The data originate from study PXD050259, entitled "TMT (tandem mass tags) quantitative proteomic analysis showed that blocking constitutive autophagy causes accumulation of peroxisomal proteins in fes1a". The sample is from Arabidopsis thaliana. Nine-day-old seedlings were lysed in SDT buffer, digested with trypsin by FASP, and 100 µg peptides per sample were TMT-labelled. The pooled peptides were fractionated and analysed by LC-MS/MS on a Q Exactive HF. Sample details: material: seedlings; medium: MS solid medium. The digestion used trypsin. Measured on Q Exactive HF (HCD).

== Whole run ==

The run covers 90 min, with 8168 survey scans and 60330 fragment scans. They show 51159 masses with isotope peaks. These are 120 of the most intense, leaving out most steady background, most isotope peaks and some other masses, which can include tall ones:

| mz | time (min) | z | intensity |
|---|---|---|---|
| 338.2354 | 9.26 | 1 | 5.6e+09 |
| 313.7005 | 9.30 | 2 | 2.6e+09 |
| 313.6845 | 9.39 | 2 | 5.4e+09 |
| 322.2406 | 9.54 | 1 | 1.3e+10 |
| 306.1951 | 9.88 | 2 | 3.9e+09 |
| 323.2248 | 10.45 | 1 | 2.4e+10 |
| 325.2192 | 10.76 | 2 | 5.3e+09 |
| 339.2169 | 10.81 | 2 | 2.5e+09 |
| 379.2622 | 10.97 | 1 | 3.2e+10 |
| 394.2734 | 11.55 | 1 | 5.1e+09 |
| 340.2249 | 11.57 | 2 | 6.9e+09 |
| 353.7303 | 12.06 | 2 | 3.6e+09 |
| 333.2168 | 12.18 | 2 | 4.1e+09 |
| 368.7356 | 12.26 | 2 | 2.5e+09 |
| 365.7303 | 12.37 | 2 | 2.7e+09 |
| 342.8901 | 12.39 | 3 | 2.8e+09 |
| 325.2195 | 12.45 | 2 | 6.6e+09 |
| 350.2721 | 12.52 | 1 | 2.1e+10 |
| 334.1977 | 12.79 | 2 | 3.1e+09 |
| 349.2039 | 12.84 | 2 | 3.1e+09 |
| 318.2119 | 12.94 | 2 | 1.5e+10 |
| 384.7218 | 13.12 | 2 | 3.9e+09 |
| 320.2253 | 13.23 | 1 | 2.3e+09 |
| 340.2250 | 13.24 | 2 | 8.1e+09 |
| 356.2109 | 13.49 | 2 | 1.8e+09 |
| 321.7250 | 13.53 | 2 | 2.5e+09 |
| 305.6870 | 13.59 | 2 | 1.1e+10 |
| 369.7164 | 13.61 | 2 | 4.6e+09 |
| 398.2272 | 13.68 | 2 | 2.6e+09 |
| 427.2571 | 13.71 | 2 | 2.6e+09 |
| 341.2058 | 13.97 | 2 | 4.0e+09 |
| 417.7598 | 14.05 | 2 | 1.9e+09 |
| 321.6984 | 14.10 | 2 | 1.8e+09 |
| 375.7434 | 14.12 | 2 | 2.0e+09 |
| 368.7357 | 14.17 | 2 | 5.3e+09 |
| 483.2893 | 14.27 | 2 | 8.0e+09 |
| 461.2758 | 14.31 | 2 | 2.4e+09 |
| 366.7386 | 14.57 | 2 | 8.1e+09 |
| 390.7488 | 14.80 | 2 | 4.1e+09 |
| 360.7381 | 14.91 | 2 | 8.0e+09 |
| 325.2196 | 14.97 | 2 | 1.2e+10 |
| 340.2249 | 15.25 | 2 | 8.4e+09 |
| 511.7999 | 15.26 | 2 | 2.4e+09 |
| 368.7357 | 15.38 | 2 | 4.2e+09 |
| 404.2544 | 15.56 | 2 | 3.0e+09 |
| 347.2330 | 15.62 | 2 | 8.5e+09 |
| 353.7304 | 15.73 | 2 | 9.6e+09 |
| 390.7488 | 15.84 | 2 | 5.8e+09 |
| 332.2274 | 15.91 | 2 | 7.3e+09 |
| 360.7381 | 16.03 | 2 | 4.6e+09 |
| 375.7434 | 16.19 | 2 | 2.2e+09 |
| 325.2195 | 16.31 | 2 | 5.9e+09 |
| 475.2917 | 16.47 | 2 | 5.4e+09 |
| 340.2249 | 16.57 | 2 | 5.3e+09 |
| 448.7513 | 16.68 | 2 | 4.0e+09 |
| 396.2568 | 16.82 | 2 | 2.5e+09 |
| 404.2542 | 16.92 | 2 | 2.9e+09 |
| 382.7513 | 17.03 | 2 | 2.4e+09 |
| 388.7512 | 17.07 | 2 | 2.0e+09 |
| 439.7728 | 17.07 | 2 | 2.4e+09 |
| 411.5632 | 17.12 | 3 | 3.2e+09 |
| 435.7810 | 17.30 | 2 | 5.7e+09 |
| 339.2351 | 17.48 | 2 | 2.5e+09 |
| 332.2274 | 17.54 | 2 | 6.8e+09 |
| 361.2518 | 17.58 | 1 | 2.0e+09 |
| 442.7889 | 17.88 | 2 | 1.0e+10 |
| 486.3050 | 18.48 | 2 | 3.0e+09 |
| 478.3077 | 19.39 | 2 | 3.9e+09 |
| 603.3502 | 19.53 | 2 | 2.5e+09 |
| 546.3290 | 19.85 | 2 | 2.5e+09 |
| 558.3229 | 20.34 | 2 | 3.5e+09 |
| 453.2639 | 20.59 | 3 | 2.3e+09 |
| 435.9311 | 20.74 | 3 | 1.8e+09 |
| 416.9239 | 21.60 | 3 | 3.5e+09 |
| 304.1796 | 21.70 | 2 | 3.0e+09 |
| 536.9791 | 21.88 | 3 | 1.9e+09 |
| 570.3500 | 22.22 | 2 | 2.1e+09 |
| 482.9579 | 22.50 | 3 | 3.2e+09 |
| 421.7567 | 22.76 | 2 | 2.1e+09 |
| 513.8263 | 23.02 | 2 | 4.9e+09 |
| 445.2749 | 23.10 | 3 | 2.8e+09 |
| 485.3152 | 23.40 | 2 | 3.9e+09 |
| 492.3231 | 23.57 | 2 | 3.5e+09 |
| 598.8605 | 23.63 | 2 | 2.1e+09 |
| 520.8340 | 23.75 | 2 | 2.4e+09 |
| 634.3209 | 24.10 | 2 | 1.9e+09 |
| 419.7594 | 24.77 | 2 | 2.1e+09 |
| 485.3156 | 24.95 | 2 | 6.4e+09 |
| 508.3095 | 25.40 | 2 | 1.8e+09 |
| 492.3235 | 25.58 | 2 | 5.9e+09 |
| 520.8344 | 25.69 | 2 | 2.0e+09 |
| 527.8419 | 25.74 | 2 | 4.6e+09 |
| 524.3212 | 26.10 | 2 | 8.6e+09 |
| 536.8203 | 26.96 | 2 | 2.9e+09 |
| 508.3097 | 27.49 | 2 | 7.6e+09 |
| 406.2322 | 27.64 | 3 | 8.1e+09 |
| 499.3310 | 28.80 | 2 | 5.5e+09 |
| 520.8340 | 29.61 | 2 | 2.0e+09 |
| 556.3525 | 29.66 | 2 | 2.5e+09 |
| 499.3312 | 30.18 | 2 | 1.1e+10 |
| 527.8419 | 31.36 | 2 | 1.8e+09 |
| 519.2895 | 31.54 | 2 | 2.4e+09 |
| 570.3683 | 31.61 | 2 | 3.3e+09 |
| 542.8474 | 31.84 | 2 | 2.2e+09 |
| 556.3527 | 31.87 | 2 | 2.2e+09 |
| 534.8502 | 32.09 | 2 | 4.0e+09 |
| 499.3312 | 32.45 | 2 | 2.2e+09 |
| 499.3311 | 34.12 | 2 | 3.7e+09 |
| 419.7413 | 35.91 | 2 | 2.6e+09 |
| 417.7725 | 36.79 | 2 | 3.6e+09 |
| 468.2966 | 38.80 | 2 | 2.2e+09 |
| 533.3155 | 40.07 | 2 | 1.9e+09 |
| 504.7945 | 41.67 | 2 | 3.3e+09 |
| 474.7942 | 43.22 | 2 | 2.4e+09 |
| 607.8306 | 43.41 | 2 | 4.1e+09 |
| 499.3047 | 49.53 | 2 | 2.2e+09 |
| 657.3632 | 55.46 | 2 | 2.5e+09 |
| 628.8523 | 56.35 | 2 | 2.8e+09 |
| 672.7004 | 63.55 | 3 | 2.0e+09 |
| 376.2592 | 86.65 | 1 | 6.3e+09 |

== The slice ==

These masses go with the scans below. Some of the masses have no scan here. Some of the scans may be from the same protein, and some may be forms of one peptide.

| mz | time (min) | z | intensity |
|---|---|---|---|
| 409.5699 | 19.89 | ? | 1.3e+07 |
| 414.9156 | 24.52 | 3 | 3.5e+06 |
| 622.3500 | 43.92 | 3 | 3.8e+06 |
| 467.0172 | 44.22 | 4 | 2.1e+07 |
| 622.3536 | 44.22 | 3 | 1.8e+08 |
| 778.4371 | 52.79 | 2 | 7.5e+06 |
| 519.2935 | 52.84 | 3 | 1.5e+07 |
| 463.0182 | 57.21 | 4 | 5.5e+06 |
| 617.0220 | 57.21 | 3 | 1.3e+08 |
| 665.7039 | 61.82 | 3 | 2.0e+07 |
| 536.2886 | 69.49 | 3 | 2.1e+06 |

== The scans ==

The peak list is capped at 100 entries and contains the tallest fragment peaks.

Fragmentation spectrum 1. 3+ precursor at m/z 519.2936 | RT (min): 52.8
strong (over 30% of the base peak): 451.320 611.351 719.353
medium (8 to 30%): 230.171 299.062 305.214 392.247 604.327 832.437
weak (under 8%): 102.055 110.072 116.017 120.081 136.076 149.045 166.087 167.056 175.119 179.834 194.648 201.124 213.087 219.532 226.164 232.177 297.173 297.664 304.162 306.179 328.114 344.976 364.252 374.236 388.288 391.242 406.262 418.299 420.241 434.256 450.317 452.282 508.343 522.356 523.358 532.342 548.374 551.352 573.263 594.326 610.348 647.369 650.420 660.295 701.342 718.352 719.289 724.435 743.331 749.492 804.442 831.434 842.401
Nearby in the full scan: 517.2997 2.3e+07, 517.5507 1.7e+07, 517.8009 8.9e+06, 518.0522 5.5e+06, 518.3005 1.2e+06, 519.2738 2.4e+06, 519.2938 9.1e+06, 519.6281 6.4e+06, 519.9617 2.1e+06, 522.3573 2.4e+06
Matches:
  [+304.2071]-SPDDIIC[+57.0215]K[+304.2071], confident
From: MLP-like protein 328 (MLP328, Q9ZVF3)
Marked peaks: 451.32 -> y1, 226.16 -> y1++, 611.35 -> y2, 306.18 -> y2++, 724.44 -> y3, 392.25 -> b1, 604.33 -> b3, 719.35 -> b4, 832.44 -> b5, 594.33 -> y2-NH3, 297.66 -> y2-NH3++, 701.34 -> b4-H2O, 364.25 -> a1, 804.44 -> a5, 213.09 -> internal PD, 328.11 -> internal PDD, 305.21 -> tag ion

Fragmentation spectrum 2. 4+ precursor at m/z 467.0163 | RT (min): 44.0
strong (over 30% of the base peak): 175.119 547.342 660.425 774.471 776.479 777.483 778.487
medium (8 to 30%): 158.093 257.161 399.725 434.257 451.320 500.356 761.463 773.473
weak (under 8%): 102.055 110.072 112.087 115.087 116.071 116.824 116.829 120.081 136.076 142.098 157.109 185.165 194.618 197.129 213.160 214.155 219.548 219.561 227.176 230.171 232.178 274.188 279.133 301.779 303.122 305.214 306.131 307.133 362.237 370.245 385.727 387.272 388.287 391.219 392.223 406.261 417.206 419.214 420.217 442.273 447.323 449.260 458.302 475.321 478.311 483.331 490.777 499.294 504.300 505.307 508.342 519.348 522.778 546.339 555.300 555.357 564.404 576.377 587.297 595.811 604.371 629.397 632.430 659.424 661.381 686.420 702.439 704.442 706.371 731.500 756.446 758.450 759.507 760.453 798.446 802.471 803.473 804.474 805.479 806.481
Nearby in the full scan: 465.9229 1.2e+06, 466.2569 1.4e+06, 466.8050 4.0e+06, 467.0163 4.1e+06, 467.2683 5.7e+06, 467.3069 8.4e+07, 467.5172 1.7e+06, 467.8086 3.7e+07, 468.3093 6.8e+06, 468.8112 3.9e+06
Matches:
  [+304.2071]-GLEGHVM[+15.9949]EQLK[+304.2071], probable
From: MLP-like protein 328 (MLP328, Q9ZVF3) (or a close relative)
Marked peaks: 451.32 -> y1, 564.40 -> y2, 362.24 -> b1, 475.32 -> b2, 604.37 -> b3, 661.38 -> b4, 798.45 -> b5, 399.73 -> b5++, 449.26 -> b6++, 522.78 -> b7++, 587.30 -> b8++, 804.47 -> y4-NH3, 447.32 -> a2, 102.06 -> E immonium, 110.07 -> H immonium, 305.21 -> tag ion

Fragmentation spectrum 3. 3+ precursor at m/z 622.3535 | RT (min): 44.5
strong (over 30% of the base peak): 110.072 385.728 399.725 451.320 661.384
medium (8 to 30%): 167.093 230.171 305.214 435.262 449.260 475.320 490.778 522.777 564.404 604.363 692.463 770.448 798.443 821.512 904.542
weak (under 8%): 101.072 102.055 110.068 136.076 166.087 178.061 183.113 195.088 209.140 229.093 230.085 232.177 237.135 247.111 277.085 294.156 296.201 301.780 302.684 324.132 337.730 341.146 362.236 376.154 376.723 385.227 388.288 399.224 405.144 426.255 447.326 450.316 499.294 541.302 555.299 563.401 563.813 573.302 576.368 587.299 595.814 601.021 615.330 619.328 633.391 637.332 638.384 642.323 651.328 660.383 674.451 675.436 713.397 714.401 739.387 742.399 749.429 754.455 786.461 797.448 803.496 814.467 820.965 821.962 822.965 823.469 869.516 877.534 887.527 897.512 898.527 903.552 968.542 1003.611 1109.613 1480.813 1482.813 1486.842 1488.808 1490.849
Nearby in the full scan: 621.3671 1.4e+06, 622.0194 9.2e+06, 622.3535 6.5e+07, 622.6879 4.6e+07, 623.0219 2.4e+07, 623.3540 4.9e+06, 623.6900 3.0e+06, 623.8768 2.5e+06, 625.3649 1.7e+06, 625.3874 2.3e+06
The same neutral mass as scan 2, at another charge and at about the same time. Recurring here: that scan's b4, b5, b5++, b6++, b7++, b8++, y1 and y2.
Matches:
  [+304.2071]-GLEGHVM[+15.9949]EQLK[+304.2071], confident
From: MLP-like protein 328 (MLP328, Q9ZVF3) (or a close relative)
Marked peaks: 451.32 -> y1, 564.40 -> y2, 692.46 -> y3, 821.51 -> y4, 968.54 -> y5, 362.24 -> b1, 475.32 -> b2, 604.36 -> b3, 661.38 -> b4, 798.44 -> b5, 399.73 -> b5++, 897.51 -> b6, 449.26 -> b6++, 522.78 -> b7++, 587.30 -> b8++, 651.33 -> b9++, 674.45 -> y3-H2O, 675.44 -> y3-NH3, 803.50 -> y4-H2O, 904.54 -> y5-CH4SO, 1003.61 -> y6-CH4SO, 642.32 -> b9-H2O++, 447.33 -> a2, 576.37 -> a3, 633.39 -> a4, 770.45 -> a5, 869.52 -> a6, 601.02 -> p-CH4SO+++, 167.09 -> internal GH-CO, 195.09 -> internal GH, 209.14 -> internal HV-CO, 237.14 -> internal HV, 247.11 -> internal VM[+15.9949], 277.09 -> internal M[+15.9949]E, 294.16 -> internal GHV, 324.13 -> internal EGH, 376.15 -> internal VM[+15.9949]E, 405.14 -> internal M[+15.9949]EQ, 101.07 -> Q immonium, 102.06 -> E immonium, 110.07 -> H immonium, 305.21 -> tag ion

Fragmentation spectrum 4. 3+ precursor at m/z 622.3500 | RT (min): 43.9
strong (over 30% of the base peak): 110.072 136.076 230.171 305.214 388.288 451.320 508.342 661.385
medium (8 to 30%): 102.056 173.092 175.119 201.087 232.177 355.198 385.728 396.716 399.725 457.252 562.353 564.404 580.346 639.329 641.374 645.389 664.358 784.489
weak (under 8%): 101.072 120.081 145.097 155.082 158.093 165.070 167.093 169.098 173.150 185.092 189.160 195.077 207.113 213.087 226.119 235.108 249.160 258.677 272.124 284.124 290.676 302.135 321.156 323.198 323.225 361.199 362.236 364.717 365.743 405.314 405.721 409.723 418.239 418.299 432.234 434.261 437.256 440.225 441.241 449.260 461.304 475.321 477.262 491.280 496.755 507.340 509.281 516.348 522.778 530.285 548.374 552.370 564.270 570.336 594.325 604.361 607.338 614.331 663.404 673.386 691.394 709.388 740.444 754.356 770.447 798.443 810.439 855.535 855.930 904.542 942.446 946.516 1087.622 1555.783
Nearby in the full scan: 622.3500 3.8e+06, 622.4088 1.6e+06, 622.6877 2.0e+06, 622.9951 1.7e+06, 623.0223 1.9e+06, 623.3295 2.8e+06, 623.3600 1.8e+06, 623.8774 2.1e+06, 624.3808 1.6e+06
Same neutral mass as scan 2, in a different charge state and at about the same time. The peaks in common include scan 2's b3, b4, b5, b5++, b6++, b7++, y1 and y2.
Matches:
  [+304.2071]-GLEGHVM[+15.9949]EQLK[+304.2071], probable
From: MLP-like protein 328 (MLP328, Q9ZVF3) (or a close relative)
Marked peaks: 451.32 -> y1, 564.40 -> y2, 362.24 -> b1, 475.32 -> b2, 604.36 -> b3, 661.39 -> b4, 798.44 -> b5, 399.73 -> b5++, 449.26 -> b6++, 522.78 -> b7++, 904.54 -> y5-CH4SO, 594.33 -> y7-NH3++, 770.45 -> a5, 101.07 -> Q immonium, 102.06 -> E immonium, 110.07 -> H immonium, 305.21 -> tag ion

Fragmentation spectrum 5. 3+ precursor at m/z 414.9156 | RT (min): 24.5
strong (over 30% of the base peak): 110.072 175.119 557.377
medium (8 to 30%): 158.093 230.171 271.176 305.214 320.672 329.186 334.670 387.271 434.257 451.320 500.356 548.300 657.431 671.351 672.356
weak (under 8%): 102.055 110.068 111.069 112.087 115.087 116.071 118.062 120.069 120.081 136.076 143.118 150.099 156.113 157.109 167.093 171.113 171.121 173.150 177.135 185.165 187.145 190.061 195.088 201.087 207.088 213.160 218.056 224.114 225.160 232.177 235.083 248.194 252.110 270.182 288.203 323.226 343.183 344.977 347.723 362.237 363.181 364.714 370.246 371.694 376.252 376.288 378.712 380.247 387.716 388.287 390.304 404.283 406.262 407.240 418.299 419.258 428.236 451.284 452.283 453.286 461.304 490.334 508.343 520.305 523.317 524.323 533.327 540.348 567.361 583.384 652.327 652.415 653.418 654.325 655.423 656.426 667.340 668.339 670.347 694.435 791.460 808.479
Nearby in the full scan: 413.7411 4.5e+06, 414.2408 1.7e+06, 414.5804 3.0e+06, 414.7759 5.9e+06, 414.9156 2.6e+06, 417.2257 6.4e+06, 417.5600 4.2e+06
Matches:
  [+304.2071]-ENHGIVIR with an M+1 precursor, unlikely
  [+304.2071]-ENHGLVIR with an M+1 precursor, unlikely
  [+304.2071]-ENHGIVLR with an M+1 precursor, unlikely
From: Protein RISC-INTERACTING CLEARING 3'-5' EXORIBONUCLEASE 1 (RICE1, Q9SF21) (or a close relative)
Marked peaks (first sequence): 175.12 -> y1, 288.20 -> y2, 387.27 -> y3, 500.36 -> y4, 557.38 -> y5, 694.44 -> y6, 347.72 -> y6++, 808.48 -> y7, 434.26 -> b1, 548.30 -> b2, 343.18 -> b3++, 371.69 -> b4++, 428.24 -> b5++, 157.11 -> y1-H2O, 158.09 -> y1-NH3, 271.18 -> y2-NH3, 370.25 -> y3-NH3, 540.35 -> y5-NH3, 791.46 -> y7-NH3, 668.34 -> b3-NH3, 334.67 -> b3-NH3++, 363.18 -> b4-NH3++, 406.26 -> a1, 520.31 -> a2, 143.12 -> internal GI-CO, 167.09 -> internal HG-CO, 171.11 -> internal GI, 185.17 -> internal IV-CO, 195.09 -> internal HG, 213.16 -> internal IV, 224.11 -> internal NH-CO, 252.11 -> internal NH, 270.18 -> internal GIV, 407.24 -> internal HGIV, 102.06 -> E immonium, 110.07 -> H immonium, 112.09 -> R-NH3 immonium, 305.21 -> tag ion

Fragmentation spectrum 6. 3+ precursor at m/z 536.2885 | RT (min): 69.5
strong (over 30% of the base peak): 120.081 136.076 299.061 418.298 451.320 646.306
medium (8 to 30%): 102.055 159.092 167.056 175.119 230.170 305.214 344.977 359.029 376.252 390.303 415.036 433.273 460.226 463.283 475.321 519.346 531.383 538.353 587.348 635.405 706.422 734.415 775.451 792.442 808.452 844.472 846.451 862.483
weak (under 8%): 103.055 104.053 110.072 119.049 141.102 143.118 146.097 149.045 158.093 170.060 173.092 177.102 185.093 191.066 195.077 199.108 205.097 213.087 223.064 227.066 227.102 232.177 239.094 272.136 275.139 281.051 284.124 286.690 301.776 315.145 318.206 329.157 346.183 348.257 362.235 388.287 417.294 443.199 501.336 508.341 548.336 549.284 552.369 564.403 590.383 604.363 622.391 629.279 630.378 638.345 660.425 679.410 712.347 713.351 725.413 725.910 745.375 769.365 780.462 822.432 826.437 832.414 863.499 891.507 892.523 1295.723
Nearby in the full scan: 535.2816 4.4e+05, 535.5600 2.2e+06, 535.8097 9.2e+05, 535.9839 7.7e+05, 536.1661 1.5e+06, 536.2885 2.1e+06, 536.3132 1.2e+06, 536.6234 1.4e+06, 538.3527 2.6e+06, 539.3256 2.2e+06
Matches:
  [+304.2071]-ILEDSVWNGNR, confident
From: Protein RISC-INTERACTING CLEARING 3'-5' EXORIBONUCLEASE 1 (RICE1, Q9SF21)
Marked peaks: 175.12 -> y1, 346.18 -> y3, 460.23 -> y4, 646.31 -> y5, 745.38 -> y6, 418.30 -> b1, 531.38 -> b2, 660.43 -> b3, 775.45 -> b4, 862.48 -> b5, 158.09 -> y1-NH3, 272.14 -> y2-NH3, 329.16 -> y3-NH3, 443.20 -> y4-NH3, 629.28 -> y5-NH3, 315.15 -> y5-NH3++, 844.47 -> b5-H2O, 390.30 -> a1, 102.06 -> E immonium, 159.09 -> W immonium, 305.21 -> tag ion

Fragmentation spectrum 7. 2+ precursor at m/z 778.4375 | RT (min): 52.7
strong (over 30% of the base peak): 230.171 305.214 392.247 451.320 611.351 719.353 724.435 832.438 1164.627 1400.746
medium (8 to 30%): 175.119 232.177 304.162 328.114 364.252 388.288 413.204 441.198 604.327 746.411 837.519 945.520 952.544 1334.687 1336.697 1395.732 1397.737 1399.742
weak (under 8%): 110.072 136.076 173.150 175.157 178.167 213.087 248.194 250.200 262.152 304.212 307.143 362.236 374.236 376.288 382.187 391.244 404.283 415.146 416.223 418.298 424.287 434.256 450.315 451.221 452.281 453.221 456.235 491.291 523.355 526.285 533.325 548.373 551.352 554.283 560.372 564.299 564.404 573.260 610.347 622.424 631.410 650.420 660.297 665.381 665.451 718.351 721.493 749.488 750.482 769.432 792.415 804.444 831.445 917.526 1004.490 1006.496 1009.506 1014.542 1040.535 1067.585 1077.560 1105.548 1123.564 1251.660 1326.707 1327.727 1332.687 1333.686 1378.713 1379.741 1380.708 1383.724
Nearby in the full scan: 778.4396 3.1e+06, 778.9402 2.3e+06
Same neutral mass as scan 1, in a different charge state and at about the same time. The peaks in common include scan 1's b1, b3, b4, b5, y1, y2 and y3.
Matches:
  [+304.2071]-SPDDIIC[+57.0215]K[+304.2071], confident
From: MLP-like protein 328 (MLP328, Q9ZVF3)
Marked peaks: 451.32 -> y1, 611.35 -> y2, 724.44 -> y3, 837.52 -> y4, 952.54 -> y5, 1164.63 -> y7, 392.25 -> b1, 604.33 -> b3, 719.35 -> b4, 832.44 -> b5, 945.52 -> b6, 1105.55 -> b7, 364.25 -> a1, 804.44 -> a5, 917.53 -> a6, 1077.56 -> a7, 769.43 -> p-H2O++, 213.09 -> internal PD, 328.11 -> internal PDD, 441.20 -> internal PDDI, 554.28 -> internal PDDII, 305.21 -> tag ion

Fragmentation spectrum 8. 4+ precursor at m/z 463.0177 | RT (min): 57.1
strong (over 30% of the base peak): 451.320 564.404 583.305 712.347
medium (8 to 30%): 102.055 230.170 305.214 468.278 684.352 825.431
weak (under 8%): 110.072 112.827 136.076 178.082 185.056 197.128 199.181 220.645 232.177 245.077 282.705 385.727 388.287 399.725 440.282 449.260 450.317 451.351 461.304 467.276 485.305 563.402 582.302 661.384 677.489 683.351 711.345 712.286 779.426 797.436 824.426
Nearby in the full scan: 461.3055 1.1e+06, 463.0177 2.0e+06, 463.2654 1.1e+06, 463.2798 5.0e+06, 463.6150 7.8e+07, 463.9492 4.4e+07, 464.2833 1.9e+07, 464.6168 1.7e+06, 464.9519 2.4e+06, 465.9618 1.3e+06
Compared with scan 4, this peptide measures about 15.99 Da lighter. The peaks in common include scan 4's b4, b5++, b6++, y1 and y2.
Matches:
  [+304.2071]-GLEGHVMEQLK[+304.2071], confident
From: MLP-like protein 328 (MLP328, Q9ZVF3) (or a close relative)
Marked peaks: 451.32 -> y1, 564.40 -> y2, 282.71 -> y2++, 661.38 -> b4, 399.73 -> b5++, 449.26 -> b6++, 102.06 -> E immonium, 110.07 -> H immonium, 305.21 -> tag ion

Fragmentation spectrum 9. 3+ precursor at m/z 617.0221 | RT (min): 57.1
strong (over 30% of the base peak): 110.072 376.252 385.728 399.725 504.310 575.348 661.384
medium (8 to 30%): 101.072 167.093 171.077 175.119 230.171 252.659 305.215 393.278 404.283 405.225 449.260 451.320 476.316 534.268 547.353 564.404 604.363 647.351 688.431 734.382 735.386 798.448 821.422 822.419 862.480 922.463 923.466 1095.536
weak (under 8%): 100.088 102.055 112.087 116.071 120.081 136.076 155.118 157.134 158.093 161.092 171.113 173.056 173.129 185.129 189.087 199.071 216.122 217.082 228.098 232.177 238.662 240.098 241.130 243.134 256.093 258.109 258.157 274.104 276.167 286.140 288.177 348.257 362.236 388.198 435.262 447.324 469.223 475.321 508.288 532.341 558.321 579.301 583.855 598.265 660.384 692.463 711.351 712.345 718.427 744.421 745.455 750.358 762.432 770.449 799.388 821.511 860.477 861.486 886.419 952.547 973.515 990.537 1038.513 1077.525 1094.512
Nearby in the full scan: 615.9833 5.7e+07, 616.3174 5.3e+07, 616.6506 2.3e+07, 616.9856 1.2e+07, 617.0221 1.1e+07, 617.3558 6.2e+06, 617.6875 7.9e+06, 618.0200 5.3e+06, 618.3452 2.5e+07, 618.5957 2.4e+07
The same neutral mass as scan 8, at another charge and at about the same time. The peaks in common include scan 8's b4, b5++, b6++, y1 and y2.
Matches:
  [+304.2071]-GLEGHVMEQLK[+304.2071], confident
From: MLP-like protein 328 (MLP328, Q9ZVF3) (or a close relative)
Marked peaks: 451.32 -> y1, 564.40 -> y2, 692.46 -> y3, 821.51 -> y4, 952.55 -> y5, 744.42 -> y10++, 362.24 -> b1, 475.32 -> b2, 604.36 -> b3, 661.38 -> b4, 798.45 -> b5, 399.73 -> b5++, 449.26 -> b6++, 579.30 -> b8++, 447.32 -> a2, 770.45 -> a5, 101.07 -> Q immonium, 102.06 -> E immonium, 110.07 -> H immonium, 305.22 -> tag ion
Likely interfering peptide: [+304.2071]-AQALGDTSSLEFM[+15.9949]R (3+), giving 175.12 -> y1, 469.22 -> y3, 504.31 -> b2, 575.35 -> b3, 598.27 -> y4, 688.43 -> b4, 711.35 -> y5, 745.46 -> b5, 860.48 -> b6

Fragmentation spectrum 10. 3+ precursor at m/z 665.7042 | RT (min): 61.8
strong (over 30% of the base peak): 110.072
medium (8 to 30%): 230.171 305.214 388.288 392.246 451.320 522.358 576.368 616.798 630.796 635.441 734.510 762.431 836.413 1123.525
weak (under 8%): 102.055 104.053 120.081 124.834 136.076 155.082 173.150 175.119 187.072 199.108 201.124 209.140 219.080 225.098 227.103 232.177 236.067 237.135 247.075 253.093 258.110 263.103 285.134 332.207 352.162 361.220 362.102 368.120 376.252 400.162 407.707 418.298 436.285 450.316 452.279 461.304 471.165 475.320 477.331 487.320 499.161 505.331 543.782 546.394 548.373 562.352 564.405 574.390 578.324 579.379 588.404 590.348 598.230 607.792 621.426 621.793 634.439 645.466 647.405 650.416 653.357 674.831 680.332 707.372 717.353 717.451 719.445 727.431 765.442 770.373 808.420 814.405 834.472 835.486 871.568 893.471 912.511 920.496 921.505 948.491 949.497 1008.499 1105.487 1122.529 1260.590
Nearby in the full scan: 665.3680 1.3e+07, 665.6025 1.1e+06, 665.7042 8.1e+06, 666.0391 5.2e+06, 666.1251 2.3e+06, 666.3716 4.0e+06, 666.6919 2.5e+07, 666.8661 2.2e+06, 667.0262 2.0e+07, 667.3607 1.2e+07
Matches:
  [+304.2071]-SLAADMDDHVLK[+304.2071]A with an M+1 precursor, confident
From: MLP-like protein 328 (MLP328, Q9ZVF3)
Marked peaks: 522.36 -> y2, 635.44 -> y3, 734.51 -> y4, 871.57 -> y5, 436.29 -> y5++, 392.25 -> b1, 505.33 -> b2, 576.37 -> b3, 647.41 -> b4, 762.43 -> b5, 893.47 -> b6, 1008.50 -> b7, 1123.53 -> b8, 1260.59 -> b9, 630.80 -> b9++, 680.33 -> b10++, 487.32 -> b2-H2O, 621.79 -> b9-H2O++, 477.33 -> a2, 548.37 -> a3, 187.07 -> internal AD, 209.14 -> internal HV-CO, 219.08 -> internal DM-CO, 225.10 -> internal DH-CO, 237.14 -> internal HV, 247.08 -> internal DM, 253.09 -> internal DH, 258.11 -> internal AAD, 352.16 -> internal DHV, 362.10 -> internal DMD, 368.12 -> internal DDH, 499.16 -> internal MDDH, 546.39 -> internal LK[+304.2071], 645.47 -> internal VLK[+304.2071], 104.05 -> M immonium, 110.07 -> H immonium, 305.21 -> tag ion

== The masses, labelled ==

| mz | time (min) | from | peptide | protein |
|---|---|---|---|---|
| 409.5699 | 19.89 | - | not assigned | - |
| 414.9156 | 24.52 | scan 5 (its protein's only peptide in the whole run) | [+304.2071]-ENHGIVIR with an M+1 precursor (I or L uncertain) | RICE1 (or a close relative) (rests on one peptide) |
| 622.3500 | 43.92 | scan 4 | [+304.2071]-GLEGHVM[+15.9949]EQLK[+304.2071] | MLP328 (or a close relative) |
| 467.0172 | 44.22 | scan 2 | [+304.2071]-GLEGHVM[+15.9949]EQLK[+304.2071] | MLP328 (or a close relative) |
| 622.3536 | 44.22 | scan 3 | [+304.2071]-GLEGHVM[+15.9949]EQLK[+304.2071] | MLP328 (or a close relative) |
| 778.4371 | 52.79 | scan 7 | [+304.2071]-SPDDIIC[+57.0215]K[+304.2071] | MLP328 |
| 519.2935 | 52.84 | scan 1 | [+304.2071]-SPDDIIC[+57.0215]K[+304.2071] | MLP328 |
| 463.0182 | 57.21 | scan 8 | [+304.2071]-GLEGHVMEQLK[+304.2071] | MLP328 (or a close relative) |
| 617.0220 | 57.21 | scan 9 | [+304.2071]-GLEGHVMEQLK[+304.2071] | MLP328 (or a close relative) |
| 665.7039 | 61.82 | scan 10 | [+304.2071]-SLAADMDDHVLK[+304.2071]A with an M+1 precursor | MLP328 |
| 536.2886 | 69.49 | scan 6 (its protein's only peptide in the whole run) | [+304.2071]-ILEDSVWNGNR | RICE1 (rests on one peptide) |

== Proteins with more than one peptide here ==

- Scans 1, 2, 3, 4, 7, 8, 9 and 10: 3 peptides of MLP-like protein 328 (MLP328, Q9ZVF3). These scans cover residues 86-96, 108-115 and 139-151 of its 151 residues. 1 of the peptides could also come from a close relative.
- Scans 5 and 6: 2 peptides of Protein RISC-INTERACTING CLEARING 3'-5' EXORIBONUCLEASE 1 (RICE1, Q9SF21). These scans cover residues 37-47 and 120-127 of its 200 residues. 1 of the peptides could also come from a close relative.